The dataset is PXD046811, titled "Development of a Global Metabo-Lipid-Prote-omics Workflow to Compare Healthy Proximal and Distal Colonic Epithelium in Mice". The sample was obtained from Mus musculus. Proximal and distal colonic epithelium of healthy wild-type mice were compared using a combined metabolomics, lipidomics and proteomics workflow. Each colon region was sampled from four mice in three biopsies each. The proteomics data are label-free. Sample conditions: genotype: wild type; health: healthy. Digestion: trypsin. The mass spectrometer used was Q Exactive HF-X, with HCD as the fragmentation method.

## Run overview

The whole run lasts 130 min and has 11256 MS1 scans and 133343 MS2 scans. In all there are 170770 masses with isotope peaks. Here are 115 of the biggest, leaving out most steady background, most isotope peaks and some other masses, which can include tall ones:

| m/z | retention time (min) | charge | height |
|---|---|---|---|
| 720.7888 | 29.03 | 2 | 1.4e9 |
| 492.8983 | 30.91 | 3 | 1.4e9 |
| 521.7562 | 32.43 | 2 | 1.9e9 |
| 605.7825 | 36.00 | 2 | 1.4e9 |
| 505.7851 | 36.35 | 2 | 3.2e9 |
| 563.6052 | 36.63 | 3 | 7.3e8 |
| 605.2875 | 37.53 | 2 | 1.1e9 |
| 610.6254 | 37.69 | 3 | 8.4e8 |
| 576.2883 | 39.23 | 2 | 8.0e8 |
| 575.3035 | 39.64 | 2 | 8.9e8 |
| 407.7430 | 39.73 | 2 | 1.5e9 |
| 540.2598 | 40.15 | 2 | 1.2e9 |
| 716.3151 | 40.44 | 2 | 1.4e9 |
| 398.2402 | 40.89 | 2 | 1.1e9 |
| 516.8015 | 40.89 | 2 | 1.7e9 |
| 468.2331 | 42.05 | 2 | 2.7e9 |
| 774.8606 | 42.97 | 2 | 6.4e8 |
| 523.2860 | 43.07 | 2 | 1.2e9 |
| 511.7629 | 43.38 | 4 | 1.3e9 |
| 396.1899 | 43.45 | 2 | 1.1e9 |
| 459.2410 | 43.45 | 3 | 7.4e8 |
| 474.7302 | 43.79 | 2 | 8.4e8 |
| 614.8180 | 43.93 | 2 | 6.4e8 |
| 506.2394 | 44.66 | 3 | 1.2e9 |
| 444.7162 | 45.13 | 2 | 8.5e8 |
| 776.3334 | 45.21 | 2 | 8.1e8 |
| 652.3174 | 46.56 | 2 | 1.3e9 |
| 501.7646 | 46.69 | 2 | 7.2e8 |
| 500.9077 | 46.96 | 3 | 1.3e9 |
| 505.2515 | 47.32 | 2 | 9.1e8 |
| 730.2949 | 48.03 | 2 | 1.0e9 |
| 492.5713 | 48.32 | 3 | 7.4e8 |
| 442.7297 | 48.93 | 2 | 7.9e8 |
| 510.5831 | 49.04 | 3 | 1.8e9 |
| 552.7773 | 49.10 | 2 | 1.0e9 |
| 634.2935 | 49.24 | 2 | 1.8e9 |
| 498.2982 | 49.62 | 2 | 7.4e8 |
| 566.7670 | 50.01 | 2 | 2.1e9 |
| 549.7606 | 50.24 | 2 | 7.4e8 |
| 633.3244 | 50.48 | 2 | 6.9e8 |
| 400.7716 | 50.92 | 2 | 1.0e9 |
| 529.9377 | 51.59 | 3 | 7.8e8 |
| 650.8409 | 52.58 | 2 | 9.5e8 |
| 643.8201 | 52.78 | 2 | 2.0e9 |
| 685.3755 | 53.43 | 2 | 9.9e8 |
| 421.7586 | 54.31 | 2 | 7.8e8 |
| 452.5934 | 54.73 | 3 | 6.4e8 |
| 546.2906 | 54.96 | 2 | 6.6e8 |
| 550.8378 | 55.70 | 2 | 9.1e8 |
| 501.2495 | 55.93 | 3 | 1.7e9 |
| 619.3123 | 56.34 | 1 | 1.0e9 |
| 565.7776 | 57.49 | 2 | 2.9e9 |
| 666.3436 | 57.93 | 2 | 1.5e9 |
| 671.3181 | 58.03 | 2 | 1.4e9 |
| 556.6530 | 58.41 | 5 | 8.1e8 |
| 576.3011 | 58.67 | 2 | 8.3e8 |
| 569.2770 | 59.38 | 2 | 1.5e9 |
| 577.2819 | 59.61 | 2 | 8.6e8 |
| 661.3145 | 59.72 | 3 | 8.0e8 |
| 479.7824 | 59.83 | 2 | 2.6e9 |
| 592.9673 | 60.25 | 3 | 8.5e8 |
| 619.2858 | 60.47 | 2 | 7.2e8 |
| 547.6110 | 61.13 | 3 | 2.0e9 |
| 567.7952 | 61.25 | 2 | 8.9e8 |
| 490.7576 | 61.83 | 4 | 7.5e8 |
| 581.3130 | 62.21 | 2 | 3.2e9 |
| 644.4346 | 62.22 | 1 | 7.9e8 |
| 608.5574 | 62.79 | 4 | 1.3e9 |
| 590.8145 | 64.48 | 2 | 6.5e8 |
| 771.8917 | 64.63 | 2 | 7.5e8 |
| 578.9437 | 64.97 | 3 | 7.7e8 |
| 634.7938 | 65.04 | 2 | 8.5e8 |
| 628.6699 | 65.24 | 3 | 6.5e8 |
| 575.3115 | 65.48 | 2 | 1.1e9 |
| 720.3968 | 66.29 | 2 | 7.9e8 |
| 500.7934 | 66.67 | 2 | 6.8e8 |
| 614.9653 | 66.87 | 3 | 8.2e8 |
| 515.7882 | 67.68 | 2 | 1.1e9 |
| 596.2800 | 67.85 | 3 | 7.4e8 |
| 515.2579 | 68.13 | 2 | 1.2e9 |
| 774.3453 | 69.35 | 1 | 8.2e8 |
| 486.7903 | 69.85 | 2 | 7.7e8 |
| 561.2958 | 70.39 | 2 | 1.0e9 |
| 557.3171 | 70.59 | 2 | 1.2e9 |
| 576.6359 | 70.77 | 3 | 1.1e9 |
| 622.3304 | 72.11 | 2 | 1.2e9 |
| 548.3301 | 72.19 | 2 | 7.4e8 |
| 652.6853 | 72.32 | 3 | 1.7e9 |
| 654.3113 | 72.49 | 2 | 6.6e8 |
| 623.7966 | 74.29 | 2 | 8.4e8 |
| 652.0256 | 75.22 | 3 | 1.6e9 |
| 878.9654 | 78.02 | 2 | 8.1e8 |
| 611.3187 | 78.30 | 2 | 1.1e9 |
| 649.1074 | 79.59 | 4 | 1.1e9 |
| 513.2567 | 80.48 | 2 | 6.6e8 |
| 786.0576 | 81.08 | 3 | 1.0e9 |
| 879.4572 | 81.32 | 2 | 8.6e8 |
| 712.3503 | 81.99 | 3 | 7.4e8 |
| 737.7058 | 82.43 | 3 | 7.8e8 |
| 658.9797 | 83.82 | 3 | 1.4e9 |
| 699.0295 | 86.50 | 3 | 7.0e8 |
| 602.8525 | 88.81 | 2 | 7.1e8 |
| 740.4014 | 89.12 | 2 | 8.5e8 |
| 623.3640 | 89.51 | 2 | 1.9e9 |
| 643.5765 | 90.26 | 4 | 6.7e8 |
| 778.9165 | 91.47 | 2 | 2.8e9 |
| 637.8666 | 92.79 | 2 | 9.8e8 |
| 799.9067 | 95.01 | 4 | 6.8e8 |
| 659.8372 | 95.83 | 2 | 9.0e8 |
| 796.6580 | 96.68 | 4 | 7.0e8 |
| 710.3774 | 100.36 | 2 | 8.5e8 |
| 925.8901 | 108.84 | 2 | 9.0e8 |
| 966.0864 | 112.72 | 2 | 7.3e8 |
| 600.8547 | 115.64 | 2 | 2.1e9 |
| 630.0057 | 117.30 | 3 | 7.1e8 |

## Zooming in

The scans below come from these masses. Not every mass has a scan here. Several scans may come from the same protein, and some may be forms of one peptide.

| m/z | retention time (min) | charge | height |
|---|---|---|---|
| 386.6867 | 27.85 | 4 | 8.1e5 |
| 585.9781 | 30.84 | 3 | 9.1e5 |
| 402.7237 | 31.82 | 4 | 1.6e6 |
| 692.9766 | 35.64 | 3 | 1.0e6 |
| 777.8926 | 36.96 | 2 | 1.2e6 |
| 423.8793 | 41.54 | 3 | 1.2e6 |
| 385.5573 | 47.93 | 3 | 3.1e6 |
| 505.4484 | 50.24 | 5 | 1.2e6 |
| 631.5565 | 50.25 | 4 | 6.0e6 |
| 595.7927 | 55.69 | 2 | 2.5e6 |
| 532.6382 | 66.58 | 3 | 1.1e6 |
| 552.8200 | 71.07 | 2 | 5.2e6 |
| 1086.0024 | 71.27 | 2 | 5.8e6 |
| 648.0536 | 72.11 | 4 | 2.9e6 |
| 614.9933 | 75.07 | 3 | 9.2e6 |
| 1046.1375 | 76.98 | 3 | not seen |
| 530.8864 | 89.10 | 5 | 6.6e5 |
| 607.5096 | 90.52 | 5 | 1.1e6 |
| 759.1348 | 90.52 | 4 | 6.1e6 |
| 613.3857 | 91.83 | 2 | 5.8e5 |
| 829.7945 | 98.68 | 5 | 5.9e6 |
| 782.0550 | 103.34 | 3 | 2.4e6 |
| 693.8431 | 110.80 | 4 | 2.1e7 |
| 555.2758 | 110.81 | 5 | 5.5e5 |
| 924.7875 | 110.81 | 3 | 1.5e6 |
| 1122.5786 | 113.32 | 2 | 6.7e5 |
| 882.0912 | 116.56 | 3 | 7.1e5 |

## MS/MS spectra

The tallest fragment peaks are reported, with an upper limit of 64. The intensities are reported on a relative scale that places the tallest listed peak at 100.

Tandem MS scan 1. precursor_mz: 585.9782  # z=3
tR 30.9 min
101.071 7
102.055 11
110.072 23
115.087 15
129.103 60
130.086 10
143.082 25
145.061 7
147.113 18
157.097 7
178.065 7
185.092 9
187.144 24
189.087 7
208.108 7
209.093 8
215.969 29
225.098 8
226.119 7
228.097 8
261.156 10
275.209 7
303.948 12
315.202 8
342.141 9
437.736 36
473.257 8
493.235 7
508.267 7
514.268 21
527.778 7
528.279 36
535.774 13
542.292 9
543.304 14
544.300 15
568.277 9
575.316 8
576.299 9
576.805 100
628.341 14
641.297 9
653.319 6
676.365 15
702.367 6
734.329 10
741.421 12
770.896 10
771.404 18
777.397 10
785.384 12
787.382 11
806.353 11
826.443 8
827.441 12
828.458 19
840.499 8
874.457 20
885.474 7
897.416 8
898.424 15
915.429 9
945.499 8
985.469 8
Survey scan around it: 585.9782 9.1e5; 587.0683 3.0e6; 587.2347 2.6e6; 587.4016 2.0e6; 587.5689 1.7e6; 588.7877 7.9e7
Annotated peaks: 147.113 y1+, 275.209 y2+, 628.341 y5+, 741.421 y6+, 840.499 y7+, 702.367 y12++, 770.896 y13++, 514.268 y13+++, 827.441 y14++, 787.382 b7+, 915.429 b8+, 129.103 y1-H2O+, 130.086 y1-NH3+, 897.416 b8-H2O+, 187.144 a2+, 101.071 imm. Q, 102.055 imm. E, 110.072 imm. H, 771.404 y13++ M+1, 898.424 b8-H2O+ M+1
First choice: TIHSYQGQVISHEKK via the M+1 peak
Match confidence: firm

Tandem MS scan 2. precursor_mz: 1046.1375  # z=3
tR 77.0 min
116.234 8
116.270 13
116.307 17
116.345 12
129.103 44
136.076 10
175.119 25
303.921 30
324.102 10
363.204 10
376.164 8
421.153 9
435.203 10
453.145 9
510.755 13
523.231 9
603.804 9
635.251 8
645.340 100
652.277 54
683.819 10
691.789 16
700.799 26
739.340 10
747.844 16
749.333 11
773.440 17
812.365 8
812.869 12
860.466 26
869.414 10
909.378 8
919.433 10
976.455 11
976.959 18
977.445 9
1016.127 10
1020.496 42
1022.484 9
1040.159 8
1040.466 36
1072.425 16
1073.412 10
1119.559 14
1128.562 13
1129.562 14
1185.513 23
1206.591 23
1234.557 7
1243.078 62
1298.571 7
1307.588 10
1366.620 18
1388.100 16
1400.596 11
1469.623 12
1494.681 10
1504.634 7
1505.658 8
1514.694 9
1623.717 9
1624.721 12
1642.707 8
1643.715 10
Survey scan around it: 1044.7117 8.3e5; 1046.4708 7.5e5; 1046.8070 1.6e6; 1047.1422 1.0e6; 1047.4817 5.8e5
Annotated peaks: 175.119 y1+, 435.203 y3+, 645.340 y5+, 773.440 y6+, 860.466 y7+, 1020.496 y8+, 510.755 y8++, 1119.559 y9+, 1206.591 y10+, 603.804 y10++, 1366.620 y11+, 683.819 y11++, 1494.681 y12+, 747.844 y12++, 1623.717 y13+, 812.365 y13++, 919.433 y15++, 976.455 y16++, 1243.078 y20++, 1307.588 y21++, 1504.634 y24++, 363.204 b3+, 523.231 b4+, 652.277 b5+, 749.333 b6+, 1072.425 b8+, 1185.513 b9+, 1400.596 b11+, 700.799 b11++, 1642.707 b13+, 739.340 y12-NH3++, 1234.557 y20-NH3++, 1298.571 y21-H2O++, 635.251 b5-NH3+, 691.789 b11-H2O++, 1624.721 b13-H2O+, 812.869 b13-H2O++, 1040.466 prec-NH3+++, 324.102 internal YC[Carbamidomethyl], 376.164 internal C[Carbamidomethyl]SK, 421.153 internal PC[Carbamidomethyl]Y, 453.145 internal YC[Carbamidomethyl]E, 136.076 imm. Y, 976.959 y16++ M+1, 1643.715 b13+ M+1
First choice: KAYC[Carbamidomethyl]EPC[Carbamidomethyl]YINTLEQC[Carbamidomethyl]SVC[Carbamidomethyl]SKPIMER
Match confidence: firm

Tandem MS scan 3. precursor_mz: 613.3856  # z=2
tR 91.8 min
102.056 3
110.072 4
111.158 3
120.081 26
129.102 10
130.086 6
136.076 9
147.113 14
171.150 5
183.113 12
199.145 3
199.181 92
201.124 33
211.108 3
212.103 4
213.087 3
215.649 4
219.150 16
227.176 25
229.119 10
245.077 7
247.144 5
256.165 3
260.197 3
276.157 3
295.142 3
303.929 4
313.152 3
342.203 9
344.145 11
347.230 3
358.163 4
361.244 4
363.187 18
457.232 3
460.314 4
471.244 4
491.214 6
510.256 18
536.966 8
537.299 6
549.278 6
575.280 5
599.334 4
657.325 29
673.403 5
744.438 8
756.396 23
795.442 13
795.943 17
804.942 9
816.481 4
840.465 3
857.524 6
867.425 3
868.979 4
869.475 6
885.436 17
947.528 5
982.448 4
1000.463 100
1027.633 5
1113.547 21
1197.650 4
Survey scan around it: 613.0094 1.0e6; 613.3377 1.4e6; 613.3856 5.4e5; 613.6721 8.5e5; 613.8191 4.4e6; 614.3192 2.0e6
Annotated peaks: 673.403 y7+, 744.438 y8+, 857.524 y9+, 1027.633 y11+, 199.145 b2+, 256.165 b3+, 171.150 a2+
First choice: VVGLLAGTLGVAR
Match confidence: good

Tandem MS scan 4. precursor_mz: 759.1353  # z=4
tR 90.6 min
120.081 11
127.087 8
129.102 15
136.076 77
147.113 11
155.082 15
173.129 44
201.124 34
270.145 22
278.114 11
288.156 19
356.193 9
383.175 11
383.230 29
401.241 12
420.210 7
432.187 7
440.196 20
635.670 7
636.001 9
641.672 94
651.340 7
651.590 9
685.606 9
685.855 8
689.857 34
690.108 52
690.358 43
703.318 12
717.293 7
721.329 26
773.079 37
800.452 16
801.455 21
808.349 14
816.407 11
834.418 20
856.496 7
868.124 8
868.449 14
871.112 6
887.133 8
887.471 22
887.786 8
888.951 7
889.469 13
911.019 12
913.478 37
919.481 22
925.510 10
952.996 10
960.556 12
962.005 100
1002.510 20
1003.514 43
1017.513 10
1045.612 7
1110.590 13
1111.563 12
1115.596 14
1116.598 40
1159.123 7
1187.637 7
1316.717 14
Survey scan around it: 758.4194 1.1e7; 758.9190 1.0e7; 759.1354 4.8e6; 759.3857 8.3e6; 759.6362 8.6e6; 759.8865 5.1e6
Annotated peaks: 147.113 y1+, 913.478 y15++, 962.005 y16++, 641.672 y16+++, 1110.590 y19++, 1159.123 y20++, 773.079 y20+++, 1187.637 y21++, 868.124 y23+++, 887.133 y24+++, 919.481 y25+++, 689.857 y25++++, 278.114 b3+, 432.187 b5+, 717.293 b8+, 129.102 y1-H2O+, 952.996 y16-H2O++, 383.175 internal PGPM, 440.196 internal PGPMG, 120.081 imm. F, 136.076 imm. Y, 690.108 y25++++ M+1, 690.358 y25++++ M+2, 887.471 y24+++ M+1
First choice: GGYPGPMGPPSIPPSFRPEDELEHLTKK
Match confidence: good
Looks chimeric with: SISIIDSPGILSGEK (2+, m/z 758.42): 201.124 b2+, 288.156 b3+, 401.241 b4+, 420.210 y4+, 800.452 y8+, 1002.510 y10+, 1115.596 y11+

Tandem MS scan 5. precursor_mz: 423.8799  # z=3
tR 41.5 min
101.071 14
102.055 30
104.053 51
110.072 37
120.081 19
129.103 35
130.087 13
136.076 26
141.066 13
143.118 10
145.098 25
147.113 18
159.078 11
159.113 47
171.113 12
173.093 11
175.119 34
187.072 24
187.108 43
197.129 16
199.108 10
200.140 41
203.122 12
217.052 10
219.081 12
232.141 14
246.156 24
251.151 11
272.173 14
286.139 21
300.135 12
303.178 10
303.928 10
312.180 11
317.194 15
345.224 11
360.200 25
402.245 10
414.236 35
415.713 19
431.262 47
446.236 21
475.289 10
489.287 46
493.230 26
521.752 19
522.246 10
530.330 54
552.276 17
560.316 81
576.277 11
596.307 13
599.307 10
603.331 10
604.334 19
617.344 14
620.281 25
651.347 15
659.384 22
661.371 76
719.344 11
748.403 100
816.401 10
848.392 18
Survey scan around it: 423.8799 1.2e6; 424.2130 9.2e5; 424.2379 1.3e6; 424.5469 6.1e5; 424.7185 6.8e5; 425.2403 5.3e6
Annotated peaks: 147.113 y1+, 816.401 y7+, 521.752 y9++, 129.103 y1-H2O+, 130.087 y1-NH3+, 200.140 a2+, 101.071 imm. Q, 102.055 imm. E, 110.072 imm. H, 120.081 imm. F
First choice: NIPEAHQDAFK
Match confidence: good

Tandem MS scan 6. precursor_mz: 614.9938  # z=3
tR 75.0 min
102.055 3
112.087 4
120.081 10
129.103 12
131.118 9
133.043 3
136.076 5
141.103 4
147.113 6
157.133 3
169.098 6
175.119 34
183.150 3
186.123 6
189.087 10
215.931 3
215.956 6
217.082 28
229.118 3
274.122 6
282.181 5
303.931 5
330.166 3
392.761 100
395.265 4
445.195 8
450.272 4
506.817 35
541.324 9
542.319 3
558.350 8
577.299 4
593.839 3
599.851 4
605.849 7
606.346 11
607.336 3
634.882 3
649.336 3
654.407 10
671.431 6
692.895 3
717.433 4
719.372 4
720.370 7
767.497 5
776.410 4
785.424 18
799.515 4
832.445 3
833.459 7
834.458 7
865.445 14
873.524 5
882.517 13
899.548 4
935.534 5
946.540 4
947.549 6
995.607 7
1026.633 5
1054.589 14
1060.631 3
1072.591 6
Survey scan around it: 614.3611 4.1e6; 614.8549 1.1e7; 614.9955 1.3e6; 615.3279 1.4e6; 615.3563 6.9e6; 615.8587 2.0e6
Annotated peaks: 147.113 y1+, 799.515 y8+, 1026.633 y11+, 634.882 y13++, 785.424 y16++, 865.445 y17++, 577.299 y17+++, 274.122 b2+, 129.103 y1-H2O+, 776.410 y16-H2O++, 102.055 imm. E, 133.043 imm. C(cam)
First choice: IC[Carbamidomethyl]GEDLEGAVKLPASGVK
Match confidence: good
Looks chimeric with: SEIDLLNIRR (2+, m/z 614.86): 175.119 y1+, 217.082 b2+, 330.166 b3+, 445.195 b4+, 558.350 y4+, 671.431 y5+, 899.548 y7+, 1054.589 b9+

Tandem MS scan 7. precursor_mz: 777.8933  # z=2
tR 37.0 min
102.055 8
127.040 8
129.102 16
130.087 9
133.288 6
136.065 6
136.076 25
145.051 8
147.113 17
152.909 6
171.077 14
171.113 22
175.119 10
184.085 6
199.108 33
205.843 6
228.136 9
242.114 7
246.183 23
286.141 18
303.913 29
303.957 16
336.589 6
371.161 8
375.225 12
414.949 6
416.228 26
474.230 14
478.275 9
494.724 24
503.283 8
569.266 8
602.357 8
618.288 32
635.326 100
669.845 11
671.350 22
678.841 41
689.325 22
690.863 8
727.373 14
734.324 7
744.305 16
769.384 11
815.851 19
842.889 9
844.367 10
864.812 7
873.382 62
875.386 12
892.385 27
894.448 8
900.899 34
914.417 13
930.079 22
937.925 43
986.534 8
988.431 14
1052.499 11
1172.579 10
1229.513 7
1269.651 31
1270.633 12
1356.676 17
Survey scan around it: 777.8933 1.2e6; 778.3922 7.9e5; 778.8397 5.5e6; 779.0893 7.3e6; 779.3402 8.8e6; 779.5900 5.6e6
Annotated peaks: 147.113 y1+, 246.183 y2+, 375.225 y3+, 503.283 y4+, 602.357 y5+, 986.534 y8+, 1172.579 y10+, 1269.651 y11+, 635.326 y11++, 1356.676 y12+, 678.841 y12++, 727.373 y13++, 199.108 b2+, 286.141 b3+, 569.266 b6+, 1052.499 b10+, 129.102 y1-H2O+, 130.087 y1-NH3+, 669.845 y12-H2O++, 171.113 a2+, 769.384 prec-NH3++, 242.114 internal SPG, 102.055 imm. E
First choice: TPSPGEQQQVQEVK
Match confidence: firm

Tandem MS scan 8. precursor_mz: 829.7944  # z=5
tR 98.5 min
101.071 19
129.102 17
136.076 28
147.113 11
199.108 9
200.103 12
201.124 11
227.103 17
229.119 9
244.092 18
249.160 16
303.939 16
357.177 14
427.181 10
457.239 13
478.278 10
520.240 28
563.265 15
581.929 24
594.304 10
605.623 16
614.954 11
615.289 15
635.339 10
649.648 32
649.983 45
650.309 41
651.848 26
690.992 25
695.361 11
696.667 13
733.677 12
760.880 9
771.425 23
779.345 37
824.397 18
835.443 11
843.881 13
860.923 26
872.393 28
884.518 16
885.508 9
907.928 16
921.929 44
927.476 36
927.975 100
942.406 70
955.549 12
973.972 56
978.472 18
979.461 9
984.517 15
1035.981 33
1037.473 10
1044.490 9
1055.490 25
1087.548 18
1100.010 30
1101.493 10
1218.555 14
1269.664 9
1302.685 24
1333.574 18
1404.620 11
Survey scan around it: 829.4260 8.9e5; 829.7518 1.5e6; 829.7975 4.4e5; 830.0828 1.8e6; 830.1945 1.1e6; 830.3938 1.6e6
Annotated peaks: 147.113 y1+, 457.239 y3+, 594.304 y4+, 835.443 y6+, 1302.685 y10+, 651.848 y10++, 695.361 y11++, 760.880 y12++, 860.923 y14++, 973.972 y16++, 649.648 y16+++, 843.881 b14++, 872.393 b15++, 581.929 b15+++, 921.929 b16++, 614.954 b16+++, 978.472 b17++, 1035.981 b18++, 690.992 b18+++, 1100.010 b19++, 733.677 b19+++, 129.102 y1-H2O+, 357.177 internal IDQ, 427.181 internal PEAE, 101.071 imm. Q, 136.076 imm. Y, 615.289 b16+++ M+1, 649.983 y16+++ M+1
First choice: STVHDQEHIMEHLEGVIDQPEAEMSPQELQLHYFK
Match confidence: good

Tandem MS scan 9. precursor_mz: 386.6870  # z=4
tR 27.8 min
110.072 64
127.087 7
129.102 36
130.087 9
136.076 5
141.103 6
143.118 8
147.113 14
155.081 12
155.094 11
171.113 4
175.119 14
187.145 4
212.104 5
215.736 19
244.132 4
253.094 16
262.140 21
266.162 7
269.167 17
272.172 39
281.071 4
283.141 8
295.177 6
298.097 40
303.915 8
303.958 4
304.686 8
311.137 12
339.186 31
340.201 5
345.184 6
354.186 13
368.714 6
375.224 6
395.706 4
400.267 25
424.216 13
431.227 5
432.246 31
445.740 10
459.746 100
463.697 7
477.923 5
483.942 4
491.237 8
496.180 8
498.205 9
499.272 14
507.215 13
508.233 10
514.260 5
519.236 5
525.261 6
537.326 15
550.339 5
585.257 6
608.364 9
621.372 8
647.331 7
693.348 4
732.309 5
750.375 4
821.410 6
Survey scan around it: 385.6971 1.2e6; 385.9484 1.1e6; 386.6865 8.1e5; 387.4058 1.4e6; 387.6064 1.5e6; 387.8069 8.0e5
Annotated peaks: 147.113 y1+, 262.140 y2+, 375.224 y3+, 432.246 y4+, 266.162 y5++, 253.094 b2+, 496.180 b5+, 732.309 b7+, 463.697 b9++, 507.215 b10++, 585.257 b12++, 129.102 y1-H2O+, 130.087 y1-NH3+, 244.132 y2-H2O+, 498.205 b10-H2O++, 110.072 imm. H
First choice: DHGADVHHGSVGLDK
Match confidence: firm

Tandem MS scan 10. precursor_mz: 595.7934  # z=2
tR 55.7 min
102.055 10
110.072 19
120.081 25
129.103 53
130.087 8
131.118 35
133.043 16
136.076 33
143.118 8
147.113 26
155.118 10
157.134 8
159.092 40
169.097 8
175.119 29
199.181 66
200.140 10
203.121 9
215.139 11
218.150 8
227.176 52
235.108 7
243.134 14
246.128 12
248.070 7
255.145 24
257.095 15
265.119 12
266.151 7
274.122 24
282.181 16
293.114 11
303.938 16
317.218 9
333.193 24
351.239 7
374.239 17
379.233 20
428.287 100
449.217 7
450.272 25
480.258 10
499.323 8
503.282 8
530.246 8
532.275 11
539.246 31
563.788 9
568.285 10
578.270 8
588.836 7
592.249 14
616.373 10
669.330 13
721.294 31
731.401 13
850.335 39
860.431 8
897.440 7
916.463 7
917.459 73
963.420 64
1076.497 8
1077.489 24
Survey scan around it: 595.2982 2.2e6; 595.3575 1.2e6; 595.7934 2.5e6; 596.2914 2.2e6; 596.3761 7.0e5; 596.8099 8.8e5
Against scan 6, the neutral mass is about 652.39 Da lighter. Recurring here: scan 6's b2+ and y1+. Moved by the same mass, divided by the ion's charge: that scan's y11+ to 374.239 (y4+ here), y17++ to 539.246 (y10++ here).
Annotated peaks: 147.113 y1+, 317.218 y3+, 374.239 y4+, 503.282 y5+, 616.373 y6+, 731.401 y7+, 860.431 y8+, 917.459 y9+, 1077.489 y10+, 539.246 y10++, 274.122 b2+, 129.103 y1-H2O+, 130.087 y1-NH3+, 530.246 y10-H2O++, 246.128 a2+, 102.055 imm. E, 133.043 imm. C(cam)
First choice: IC[Carbamidomethyl]GEDLEGAVK
Match confidence: firm

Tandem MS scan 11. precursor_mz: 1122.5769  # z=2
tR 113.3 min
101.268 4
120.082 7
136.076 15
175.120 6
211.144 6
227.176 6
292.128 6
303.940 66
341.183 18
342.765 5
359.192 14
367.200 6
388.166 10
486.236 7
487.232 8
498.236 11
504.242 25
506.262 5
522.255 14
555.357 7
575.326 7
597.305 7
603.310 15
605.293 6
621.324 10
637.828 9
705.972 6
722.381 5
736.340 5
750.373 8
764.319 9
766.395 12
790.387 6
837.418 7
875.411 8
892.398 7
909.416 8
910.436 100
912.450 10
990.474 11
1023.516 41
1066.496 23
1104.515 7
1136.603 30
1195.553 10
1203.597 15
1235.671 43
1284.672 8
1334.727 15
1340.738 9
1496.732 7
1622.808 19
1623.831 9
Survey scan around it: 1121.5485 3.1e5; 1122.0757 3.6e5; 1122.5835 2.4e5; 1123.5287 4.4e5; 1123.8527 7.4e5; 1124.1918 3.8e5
Annotated peaks: 367.200 y3+, 498.236 y4+, 597.305 y5+, 910.436 y8+, 1023.516 y9+, 1136.603 y10+, 1235.671 y11+, 1334.727 y12+, 359.192 b4+, 522.255 b5+, 621.324 b6+, 909.416 b8+, 341.183 b4-H2O+, 504.242 b5-H2O+, 603.310 b6-H2O+, 990.474 b9-H2O+, 1203.597 b11-NH3+, 211.144 internal IP, 227.176 internal II, 388.166 internal VC[Carbamidomethyl]Q, 487.232 internal VC[Carbamidomethyl]QV, 136.076 imm. Y
First choice: SVTAYVC[Carbamidomethyl]QVVIIPSEVMGYK via the M+1 peak
Match confidence: firm

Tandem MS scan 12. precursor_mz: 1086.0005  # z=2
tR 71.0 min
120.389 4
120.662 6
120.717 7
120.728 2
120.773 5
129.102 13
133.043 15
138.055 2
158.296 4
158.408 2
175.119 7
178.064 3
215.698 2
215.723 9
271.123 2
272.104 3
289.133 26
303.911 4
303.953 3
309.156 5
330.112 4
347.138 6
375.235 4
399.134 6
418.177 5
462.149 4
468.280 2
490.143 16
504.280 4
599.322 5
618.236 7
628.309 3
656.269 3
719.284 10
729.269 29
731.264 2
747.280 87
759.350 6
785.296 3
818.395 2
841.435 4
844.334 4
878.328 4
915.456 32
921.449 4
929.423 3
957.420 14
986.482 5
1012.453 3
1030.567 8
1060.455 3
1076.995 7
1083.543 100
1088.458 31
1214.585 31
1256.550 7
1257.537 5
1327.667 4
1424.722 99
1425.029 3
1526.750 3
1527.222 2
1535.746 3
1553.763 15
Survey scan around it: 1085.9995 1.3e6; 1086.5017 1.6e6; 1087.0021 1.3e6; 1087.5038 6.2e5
Annotated peaks: none
First choice: unassigned

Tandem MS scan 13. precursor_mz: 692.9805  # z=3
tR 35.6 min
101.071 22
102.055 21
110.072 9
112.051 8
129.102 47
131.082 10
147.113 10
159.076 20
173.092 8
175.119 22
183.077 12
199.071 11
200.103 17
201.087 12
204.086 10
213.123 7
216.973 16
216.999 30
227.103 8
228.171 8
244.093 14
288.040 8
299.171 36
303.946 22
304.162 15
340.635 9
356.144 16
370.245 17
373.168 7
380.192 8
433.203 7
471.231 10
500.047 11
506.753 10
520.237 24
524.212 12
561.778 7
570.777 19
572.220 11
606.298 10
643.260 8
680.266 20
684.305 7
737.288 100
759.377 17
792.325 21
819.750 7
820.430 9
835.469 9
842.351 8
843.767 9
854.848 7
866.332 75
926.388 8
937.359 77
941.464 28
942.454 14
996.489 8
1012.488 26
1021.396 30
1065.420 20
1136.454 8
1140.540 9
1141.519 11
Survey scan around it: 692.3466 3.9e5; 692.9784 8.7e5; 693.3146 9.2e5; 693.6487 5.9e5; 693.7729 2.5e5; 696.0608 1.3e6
Annotated peaks: 175.119 y1+, 304.162 y2+, 433.203 y3+, 520.237 y4+, 680.266 y5+, 340.635 y5++, 737.288 y6+, 866.332 y7+, 937.359 y8+, 1065.420 y9+, 1136.454 y10+, 228.171 b2+, 370.245 b4+, 941.464 b9+, 471.231 b9++, 1012.488 b10+, 506.753 b10++, 1140.540 b11+, 570.777 b11++, 606.298 b12++, 524.212 y9-H2O++, 561.778 b11-H2O++, 173.092 internal EA-CO, 183.077 internal EA-H2O, 200.103 internal AQ, 201.087 internal EA, 227.103 internal PE, 356.144 internal PEE, 572.220 internal PEESE, 643.260 internal PEESEA, 101.071 imm. Q, 102.055 imm. E
First choice: VKAAPEESEAQAEGC[Carbamidomethyl]SEER
Match confidence: good

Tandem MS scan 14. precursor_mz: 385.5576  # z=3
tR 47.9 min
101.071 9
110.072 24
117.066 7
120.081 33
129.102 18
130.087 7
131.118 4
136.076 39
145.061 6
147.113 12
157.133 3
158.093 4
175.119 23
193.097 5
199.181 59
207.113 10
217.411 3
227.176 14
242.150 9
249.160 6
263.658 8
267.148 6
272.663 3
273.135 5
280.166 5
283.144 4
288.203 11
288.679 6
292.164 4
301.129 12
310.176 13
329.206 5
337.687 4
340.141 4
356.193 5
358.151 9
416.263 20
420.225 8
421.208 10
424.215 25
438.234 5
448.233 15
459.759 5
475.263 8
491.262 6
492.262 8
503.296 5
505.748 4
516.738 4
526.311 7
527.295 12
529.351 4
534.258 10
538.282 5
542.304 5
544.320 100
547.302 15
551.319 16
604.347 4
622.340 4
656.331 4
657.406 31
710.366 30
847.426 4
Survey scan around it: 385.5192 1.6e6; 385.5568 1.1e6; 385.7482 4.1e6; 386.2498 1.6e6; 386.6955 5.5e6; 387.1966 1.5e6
Annotated peaks: 175.119 y1+, 288.203 y2+, 416.263 y3+, 544.320 y4+, 272.663 y4++, 657.406 y5+, 329.206 y5++, 242.150 b2+, 158.093 y1-NH3+, 526.311 y4-H2O+, 527.295 y4-NH3+, 101.071 a1+
First choice: QLQQLQQLR
Match confidence: good
Looks chimeric with: YKQALLQYK (3+, m/z 385.56): 147.113 y1+, 292.164 b2+, 310.176 y2+, 420.225 b3+, 438.234 y3+, 491.262 b4+, 551.319 y4+, 604.347 b5+

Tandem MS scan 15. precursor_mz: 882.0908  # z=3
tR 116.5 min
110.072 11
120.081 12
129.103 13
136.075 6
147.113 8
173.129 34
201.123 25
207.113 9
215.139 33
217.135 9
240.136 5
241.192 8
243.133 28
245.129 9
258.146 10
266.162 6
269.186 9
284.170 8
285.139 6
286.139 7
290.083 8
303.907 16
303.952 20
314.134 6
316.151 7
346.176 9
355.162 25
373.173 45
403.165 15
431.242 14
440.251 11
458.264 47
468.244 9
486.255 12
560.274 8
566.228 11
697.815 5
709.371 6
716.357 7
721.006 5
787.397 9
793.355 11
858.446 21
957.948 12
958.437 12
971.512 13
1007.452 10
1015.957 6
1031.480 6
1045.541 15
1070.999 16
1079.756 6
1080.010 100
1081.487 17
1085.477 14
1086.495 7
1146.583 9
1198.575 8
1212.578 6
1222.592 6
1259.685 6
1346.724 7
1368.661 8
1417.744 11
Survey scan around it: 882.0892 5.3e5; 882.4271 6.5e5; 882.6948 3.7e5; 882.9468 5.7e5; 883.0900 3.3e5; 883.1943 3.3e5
Annotated peaks: 147.113 y1+, 284.170 y2+, 431.242 y3+, 1085.477 y8+, 1198.575 y9+, 1368.661 y11+, 957.948 y16++, 1031.480 y17++, 1080.010 y18++, 1222.592 y21++, 201.123 b2+, 316.151 b3+, 373.173 b4+, 486.255 b5+, 129.103 y1-H2O+, 266.162 y2-H2O+, 1070.999 y18-H2O++, 355.162 b4-H2O+, 468.244 b5-H2O+, 173.129 a2+, 458.264 a5+, 215.139 internal IE-CO, 217.135 internal PF-CO, 243.133 internal IE, 245.129 internal PF, 286.139 internal LDG, 346.176 internal PFT, 403.165 internal C[Carbamidomethyl]IE, 560.274 internal PFTVD, 110.072 imm. H, 120.081 imm. F
First choice: SLDGIPFTVDAC[Carbamidomethyl]GLIHC[Carbamidomethyl]IEDFHK
Match confidence: firm

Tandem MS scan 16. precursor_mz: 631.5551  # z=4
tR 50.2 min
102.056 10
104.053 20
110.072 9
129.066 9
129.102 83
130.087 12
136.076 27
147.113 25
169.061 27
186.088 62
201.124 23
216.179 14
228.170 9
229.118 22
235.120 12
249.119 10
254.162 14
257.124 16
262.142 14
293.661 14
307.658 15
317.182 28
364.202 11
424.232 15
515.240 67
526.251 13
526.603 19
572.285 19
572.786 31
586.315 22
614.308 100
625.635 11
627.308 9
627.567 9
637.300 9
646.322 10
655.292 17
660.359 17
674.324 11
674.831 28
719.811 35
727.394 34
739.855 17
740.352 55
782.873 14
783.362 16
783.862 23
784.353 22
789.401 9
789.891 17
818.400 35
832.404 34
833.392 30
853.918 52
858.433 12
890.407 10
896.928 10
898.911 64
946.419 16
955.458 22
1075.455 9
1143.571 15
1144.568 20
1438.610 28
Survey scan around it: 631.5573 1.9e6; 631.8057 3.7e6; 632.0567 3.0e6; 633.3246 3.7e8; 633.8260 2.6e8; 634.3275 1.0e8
Annotated peaks: 147.113 y1+, 262.142 y2+, 526.251 y4+, 655.292 y5+, 783.362 y6+, 946.419 y7+, 1075.455 y8+, 1438.610 y11+, 719.811 y11++, 783.862 y12++, 833.392 y13++, 898.911 y14++, 955.458 y15++, 637.300 y15+++, 254.162 b2+, 515.240 b4+, 614.308 b5+, 307.658 b5++, 727.394 b6+, 364.202 b6++, 858.433 b7+, 660.359 b11++, 789.401 b13++, 526.603 b13+++, 129.102 y1-H2O+, 130.087 y1-NH3+, 890.407 y14-NH3++, 249.119 b4-H2O++, 586.315 a5+, 228.170 internal VK, 235.120 internal PH, 102.056 imm. E, 104.053 imm. M, 110.072 imm. H, 136.076 imm. Y
First choice: RPTC[Carbamidomethyl]VIMVKPHEEYQETYDK
Match confidence: firm

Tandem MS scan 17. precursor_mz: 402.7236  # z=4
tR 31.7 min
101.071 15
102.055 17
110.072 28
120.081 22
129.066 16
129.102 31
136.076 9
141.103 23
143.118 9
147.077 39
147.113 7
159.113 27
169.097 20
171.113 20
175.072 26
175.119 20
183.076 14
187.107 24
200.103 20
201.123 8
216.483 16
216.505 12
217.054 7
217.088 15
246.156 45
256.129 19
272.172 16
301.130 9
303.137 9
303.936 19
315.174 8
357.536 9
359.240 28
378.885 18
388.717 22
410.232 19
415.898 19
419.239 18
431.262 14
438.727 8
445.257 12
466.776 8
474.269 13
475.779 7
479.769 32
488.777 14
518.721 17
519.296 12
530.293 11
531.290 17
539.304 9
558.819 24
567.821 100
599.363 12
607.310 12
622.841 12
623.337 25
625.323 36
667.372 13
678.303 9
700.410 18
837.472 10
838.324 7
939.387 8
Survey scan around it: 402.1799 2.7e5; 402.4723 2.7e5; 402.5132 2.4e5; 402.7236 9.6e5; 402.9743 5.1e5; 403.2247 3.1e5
Annotated peaks: 175.119 y1+, 246.156 y2+, 359.240 y3+, 474.269 y4+, 531.290 y5+, 388.717 b7++, 445.257 b8++, 488.777 b9++, 539.304 b10++, 625.323 b12++, 479.769 b9-H2O++, 530.293 b10-H2O++, 110.072 imm. H
First choice: THRRPGAISTGDIAR
Match confidence: firm

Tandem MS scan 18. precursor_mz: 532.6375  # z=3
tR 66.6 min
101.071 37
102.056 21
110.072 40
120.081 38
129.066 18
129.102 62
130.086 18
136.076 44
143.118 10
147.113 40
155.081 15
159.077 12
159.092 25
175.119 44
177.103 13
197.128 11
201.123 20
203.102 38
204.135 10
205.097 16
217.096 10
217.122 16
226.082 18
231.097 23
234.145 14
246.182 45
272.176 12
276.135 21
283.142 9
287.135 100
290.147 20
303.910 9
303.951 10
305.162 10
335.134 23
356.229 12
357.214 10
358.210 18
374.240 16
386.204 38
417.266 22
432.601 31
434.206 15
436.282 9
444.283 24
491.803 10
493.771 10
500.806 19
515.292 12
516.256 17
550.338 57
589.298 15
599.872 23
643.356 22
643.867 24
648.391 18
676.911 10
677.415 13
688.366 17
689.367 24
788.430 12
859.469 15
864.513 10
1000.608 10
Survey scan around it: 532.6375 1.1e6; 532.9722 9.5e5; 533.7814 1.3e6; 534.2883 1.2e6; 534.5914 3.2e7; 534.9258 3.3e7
Annotated peaks: 147.113 y1+, 234.145 y2+, 444.283 y4+, 272.176 y5++, 436.282 y8++, 1000.608 y9+, 500.806 y9++, 550.338 y10++, 599.872 y11++, 648.391 y12++, 432.601 y12+++, 676.911 y13++, 129.102 y1-H2O+, 130.086 y1-NH3+, 217.122 y2-NH3+, 491.803 y9-H2O++, 226.082 b2-H2O+, 102.056 a1+, 677.415 y13++ M+1
First choice: ENGPVVETVKVPLSK
Match confidence: firm

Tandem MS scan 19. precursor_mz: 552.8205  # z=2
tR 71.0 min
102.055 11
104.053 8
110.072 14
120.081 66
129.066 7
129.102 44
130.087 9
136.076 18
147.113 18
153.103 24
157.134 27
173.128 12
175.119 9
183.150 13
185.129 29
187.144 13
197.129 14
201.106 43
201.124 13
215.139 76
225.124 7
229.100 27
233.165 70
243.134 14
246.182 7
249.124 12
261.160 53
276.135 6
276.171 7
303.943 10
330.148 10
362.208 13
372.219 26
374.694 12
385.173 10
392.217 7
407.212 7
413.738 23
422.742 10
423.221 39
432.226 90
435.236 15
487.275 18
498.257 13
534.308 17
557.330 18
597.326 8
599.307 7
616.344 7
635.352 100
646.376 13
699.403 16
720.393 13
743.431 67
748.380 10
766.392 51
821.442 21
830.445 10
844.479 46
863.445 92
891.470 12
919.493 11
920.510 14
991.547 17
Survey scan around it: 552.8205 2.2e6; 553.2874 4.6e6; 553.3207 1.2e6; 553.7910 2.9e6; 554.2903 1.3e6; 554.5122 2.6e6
Annotated peaks: 147.113 y1+, 246.182 y2+, 646.376 y6+, 743.431 y7+, 372.219 y7++, 844.479 y8+, 422.742 y8++, 991.547 y9+, 261.160 b2+, 362.208 b3+, 129.102 y1-H2O+, 130.087 y1-NH3+, 413.738 y8-H2O++, 487.275 y9-H2O++, 233.165 a2+, 385.173 internal PSAE, 498.257 internal PSAEI, 597.326 internal PSAEIV, 102.055 imm. E, 120.081 imm. F
First choice: IFTPSAEIVK
Match confidence: firm

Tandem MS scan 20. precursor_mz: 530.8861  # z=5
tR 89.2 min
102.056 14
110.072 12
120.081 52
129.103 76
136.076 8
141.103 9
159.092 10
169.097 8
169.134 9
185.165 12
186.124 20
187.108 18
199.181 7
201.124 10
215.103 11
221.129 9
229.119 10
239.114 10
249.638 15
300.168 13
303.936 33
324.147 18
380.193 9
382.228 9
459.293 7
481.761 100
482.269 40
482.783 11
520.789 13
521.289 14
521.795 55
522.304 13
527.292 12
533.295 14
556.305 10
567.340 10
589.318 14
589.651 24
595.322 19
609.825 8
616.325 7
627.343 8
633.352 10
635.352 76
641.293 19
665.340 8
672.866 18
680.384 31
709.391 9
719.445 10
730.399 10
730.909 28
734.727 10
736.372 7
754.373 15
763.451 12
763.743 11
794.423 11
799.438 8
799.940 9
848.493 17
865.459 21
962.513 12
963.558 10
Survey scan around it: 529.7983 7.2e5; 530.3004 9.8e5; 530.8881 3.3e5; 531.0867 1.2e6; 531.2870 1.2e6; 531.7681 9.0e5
Annotated peaks: 635.352 y5+, 763.451 y6+, 382.228 y6++, 963.558 y8+, 567.340 y10++, 680.384 y12++, 730.909 y13++, 799.438 y14++, 533.295 y14+++, 595.322 y15+++, 186.124 b2+, 300.168 b3+, 641.293 b6+, 754.373 b7+, 169.097 b2-NH3+, 380.193 b4-NH3+, 736.372 b7-H2O+, 102.056 imm. E, 110.072 imm. H, 136.076 imm. Y, 159.092 imm. W, 799.940 y14++ M+1
First choice: GKNPEDLIWHTPEGISIKPLYSR
Match confidence: firm

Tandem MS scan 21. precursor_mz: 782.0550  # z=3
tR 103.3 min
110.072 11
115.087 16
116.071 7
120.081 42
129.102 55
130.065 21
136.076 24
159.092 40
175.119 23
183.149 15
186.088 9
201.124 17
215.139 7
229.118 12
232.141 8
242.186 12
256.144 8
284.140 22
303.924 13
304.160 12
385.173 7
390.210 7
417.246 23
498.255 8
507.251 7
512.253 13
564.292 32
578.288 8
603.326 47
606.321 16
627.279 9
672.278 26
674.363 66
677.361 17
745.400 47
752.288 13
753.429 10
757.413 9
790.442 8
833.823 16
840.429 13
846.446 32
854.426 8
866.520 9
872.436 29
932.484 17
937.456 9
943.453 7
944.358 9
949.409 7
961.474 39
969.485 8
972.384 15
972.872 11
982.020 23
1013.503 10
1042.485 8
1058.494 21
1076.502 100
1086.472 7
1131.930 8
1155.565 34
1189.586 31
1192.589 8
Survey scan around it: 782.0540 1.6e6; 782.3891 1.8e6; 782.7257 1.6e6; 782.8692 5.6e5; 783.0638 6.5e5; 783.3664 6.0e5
Annotated peaks: 175.119 y1+, 304.160 y2+, 417.246 y3+, 603.326 y4+, 674.363 y5+, 745.400 y6+, 846.446 y7+, 961.474 y8+, 1076.502 y9+, 1189.586 y10+, 242.186 b2+, 757.413 b7+, 872.436 b8+, 969.485 b9+, 1155.565 b10+, 578.288 b10++, 1058.494 y9-H2O+, 854.426 b8-H2O+, 201.124 internal LD-CO, 215.139 internal TL, 229.118 internal LD, 256.144 internal PW-CO, 284.140 internal PW, 512.253 internal DPWL, 627.279 internal PWLDD, 159.092 imm. W
First choice: IKTLGEDDPWLDDTAAWIER
Match confidence: firm

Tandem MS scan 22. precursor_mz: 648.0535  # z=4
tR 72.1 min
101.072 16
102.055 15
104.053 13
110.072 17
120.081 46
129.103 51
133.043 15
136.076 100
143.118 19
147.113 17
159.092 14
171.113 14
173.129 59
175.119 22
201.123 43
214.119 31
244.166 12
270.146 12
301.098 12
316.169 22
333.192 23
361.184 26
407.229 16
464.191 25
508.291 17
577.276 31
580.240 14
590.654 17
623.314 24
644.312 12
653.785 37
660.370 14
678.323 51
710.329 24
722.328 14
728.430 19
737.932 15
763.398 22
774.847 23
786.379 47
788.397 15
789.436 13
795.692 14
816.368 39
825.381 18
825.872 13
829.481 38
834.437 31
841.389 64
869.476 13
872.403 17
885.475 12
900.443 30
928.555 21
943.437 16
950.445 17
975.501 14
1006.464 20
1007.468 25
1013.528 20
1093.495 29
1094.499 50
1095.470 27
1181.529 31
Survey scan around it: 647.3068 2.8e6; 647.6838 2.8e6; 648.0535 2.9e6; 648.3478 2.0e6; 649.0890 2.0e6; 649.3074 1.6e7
Annotated peaks: 175.119 y1+, 464.191 y3+, 577.276 y4+, 678.323 y5+, 841.389 y6+, 1095.470 b9+, 653.785 b11++, 710.329 b12++, 774.847 b13++, 825.381 b14++, 816.368 b14-H2O++, 102.055 imm. E, 104.053 imm. M, 110.072 imm. H, 133.043 imm. C(cam), 136.076 imm. Y
First choice: MYSHPLHNDPNLETVYTLC[Carbamidomethyl]ER
Match confidence: firm
Looks chimeric with: LSSGYYDFSVR (2+, m/z 647.31): 201.123 b2+, 508.291 y4+, 623.314 y5+, 786.379 y6+, 1006.464 y8+, 1093.495 y9+

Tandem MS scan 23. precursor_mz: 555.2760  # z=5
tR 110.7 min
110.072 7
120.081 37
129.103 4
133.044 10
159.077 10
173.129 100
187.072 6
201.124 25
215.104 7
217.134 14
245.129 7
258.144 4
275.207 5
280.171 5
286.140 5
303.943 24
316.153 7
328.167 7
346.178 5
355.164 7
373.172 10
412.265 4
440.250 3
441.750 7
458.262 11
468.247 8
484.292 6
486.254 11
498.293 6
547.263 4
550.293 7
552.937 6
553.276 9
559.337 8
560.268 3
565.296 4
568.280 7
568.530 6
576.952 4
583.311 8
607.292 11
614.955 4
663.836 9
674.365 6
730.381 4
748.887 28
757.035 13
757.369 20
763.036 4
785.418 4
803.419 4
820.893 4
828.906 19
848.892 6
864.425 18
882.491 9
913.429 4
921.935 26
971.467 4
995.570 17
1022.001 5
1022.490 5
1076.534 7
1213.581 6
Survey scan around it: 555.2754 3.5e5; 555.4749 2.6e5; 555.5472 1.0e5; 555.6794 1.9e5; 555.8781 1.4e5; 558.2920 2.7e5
Compared with scan 15, the neutral mass is about 128.09 Da heavier. Recurring here: that scan's b2+, b3+, b4+ and b5+. Shifted by that mass, divided by the ion's charge: scan 15's y1+ to 275.207 (y2+ here), y2+ to 412.265 (y3+ here), y3+ to 559.337 (y4+ here), y8+ to 1213.581 (y9+ here), y16++ to 1022.001 (y17++ here).
Annotated peaks: 275.207 y2+, 412.265 y3+, 559.337 y4+, 280.171 y4++, 674.365 y5+, 803.419 y6+, 1076.534 y8+, 1213.581 y9+, 607.292 y9++, 663.836 y10++, 748.887 y12++, 828.906 y13++, 552.937 y13+++, 864.425 y14++, 921.935 y15++, 614.955 y15+++, 971.467 y16++, 1022.001 y17++, 763.036 y19+++, 201.124 b2+, 316.153 b3+, 373.172 b4+, 486.254 b5+, 583.311 b6+, 730.381 b7+, 129.103 y1-H2O+, 913.429 y15-NH3++, 355.164 b4-H2O+, 468.247 b5-H2O+, 565.296 b6-H2O+, 173.129 a2+, 458.262 a5+, 159.077 internal DA-CO, 187.072 internal DA, 215.104 internal VD, 217.134 internal PF-CO, 245.129 internal PF, 286.140 internal LDG, 328.167 internal PFT-H2O, 346.178 internal PFT, 560.268 internal PFTVD, 110.072 imm. H, 120.081 imm. F, 133.044 imm. C(cam), 553.276 y13+++ M+1
First choice: SLDGIPFTVDAC[Carbamidomethyl]GLIHC[Carbamidomethyl]IEDFHKK
Match confidence: firm

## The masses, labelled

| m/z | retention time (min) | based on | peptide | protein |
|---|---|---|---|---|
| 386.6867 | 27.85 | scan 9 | DHGADVHHGSVGLDK | Mcfd2 |
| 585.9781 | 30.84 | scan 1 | TIHSYQGQVISHEKK via the M+1 peak | Mia2 |
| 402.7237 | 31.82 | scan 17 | THRRPGAISTGDIAR | Mrpl3 |
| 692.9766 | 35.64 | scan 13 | VKAAPEESEAQAEGC[Carbamidomethyl]SEER | Nhp2 |
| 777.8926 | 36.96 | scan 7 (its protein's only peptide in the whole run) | TPSPGEQQQVQEVK | Small membrane A-kinase anchor protein (Q9CPS8) (rests on one peptide) |
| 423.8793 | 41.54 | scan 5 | NIPEAHQDAFK | Yme1l1 |
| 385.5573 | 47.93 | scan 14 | QLQQLQQLR | Sart1 |
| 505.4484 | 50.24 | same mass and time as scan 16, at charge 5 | RPTC[Carbamidomethyl]VIMVKPHEEYQETYDK | Nhp2 |
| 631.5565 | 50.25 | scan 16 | RPTC[Carbamidomethyl]VIMVKPHEEYQETYDK | Nhp2 |
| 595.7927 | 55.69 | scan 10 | IC[Carbamidomethyl]GEDLEGAVK | Elapor1 |
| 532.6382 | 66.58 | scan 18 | ENGPVVETVKVPLSK | Pnpt1 |
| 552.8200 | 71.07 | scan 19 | IFTPSAEIVK | Pnpt1 |
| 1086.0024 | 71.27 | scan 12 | unlabelled | - |
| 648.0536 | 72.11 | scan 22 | MYSHPLHNDPNLETVYTLC[Carbamidomethyl]ER | Mtrex |
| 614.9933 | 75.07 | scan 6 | IC[Carbamidomethyl]GEDLEGAVKLPASGVK | Elapor1 |
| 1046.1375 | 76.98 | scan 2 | KAYC[Carbamidomethyl]EPC[Carbamidomethyl]YINTLEQC[Carbamidomethyl]SVC[Carbamidomethyl]SKPIMER | Lpp |
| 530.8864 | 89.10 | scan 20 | GKNPEDLIWHTPEGISIKPLYSR | Mmut |
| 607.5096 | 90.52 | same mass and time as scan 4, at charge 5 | GGYPGPMGPPSIPPSFRPEDELEHLTKK | Lpp |
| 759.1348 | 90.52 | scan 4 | GGYPGPMGPPSIPPSFRPEDELEHLTKK | Lpp |
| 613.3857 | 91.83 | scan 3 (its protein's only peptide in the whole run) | VVGLLAGTLGVAR | Dph2 (rests on one peptide) |
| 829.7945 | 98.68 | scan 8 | STVHDQEHIMEHLEGVIDQPEAEMSPQELQLHYFK | Mcfd2 |
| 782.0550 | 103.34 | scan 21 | IKTLGEDDPWLDDTAAWIER | Sart1 |
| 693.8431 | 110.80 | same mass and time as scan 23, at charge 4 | SLDGIPFTVDAC[Carbamidomethyl]GLIHC[Carbamidomethyl]IEDFHKK | Lpp |
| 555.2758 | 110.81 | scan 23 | SLDGIPFTVDAC[Carbamidomethyl]GLIHC[Carbamidomethyl]IEDFHKK | Lpp |
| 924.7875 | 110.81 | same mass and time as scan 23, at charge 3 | SLDGIPFTVDAC[Carbamidomethyl]GLIHC[Carbamidomethyl]IEDFHKK | Lpp |
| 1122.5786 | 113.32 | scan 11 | SVTAYVC[Carbamidomethyl]QVVIIPSEVMGYK via the M+1 peak | Elapor1 |
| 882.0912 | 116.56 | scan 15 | SLDGIPFTVDAC[Carbamidomethyl]GLIHC[Carbamidomethyl]IEDFHK | Lpp |

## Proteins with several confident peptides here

- Scans 2, 4, 15 and 23: 4 peptides of Lipoma-preferred partner homolog (Lpp, Q8BFW7). These scans cover residues 373-400, 463-487 and 509-532 of its 613 residues.
- Scans 6, 10 and 11: 3 peptides of Endosome/lysosome-associated apoptosis and autophagy regulator 1 (Elapor1, A2AFS3). These scans cover residues 355-372 and 729-748 of its 1009 residues.
- Scans 8 and 9: 2 peptides of Multiple coagulation factor deficiency protein 2 homolog (Mcfd2, Q8K5B2). These scans cover residues 28-77 of its 145 residues.
- Scans 13 and 16: 2 peptides of H/ACA ribonucleoprotein complex subunit 2 (Nhp2, Q9CRB2). These scans cover residues 4-22 and 122-141 of its 153 residues.
- Scans 14 and 21: 2 peptides of U4/U6.U5 tri-snRNP-associated protein 1 (Sart1, Q9Z315). These scans cover residues 187-206 and 517-525 of its 806 residues.
- Scans 18 and 19: 2 peptides of Polyribonucleotide nucleotidyltransferase 1, mitochondrial (Pnpt1, Q8K1R3). These scans cover residues 276-285 and 602-616 of its 783 residues.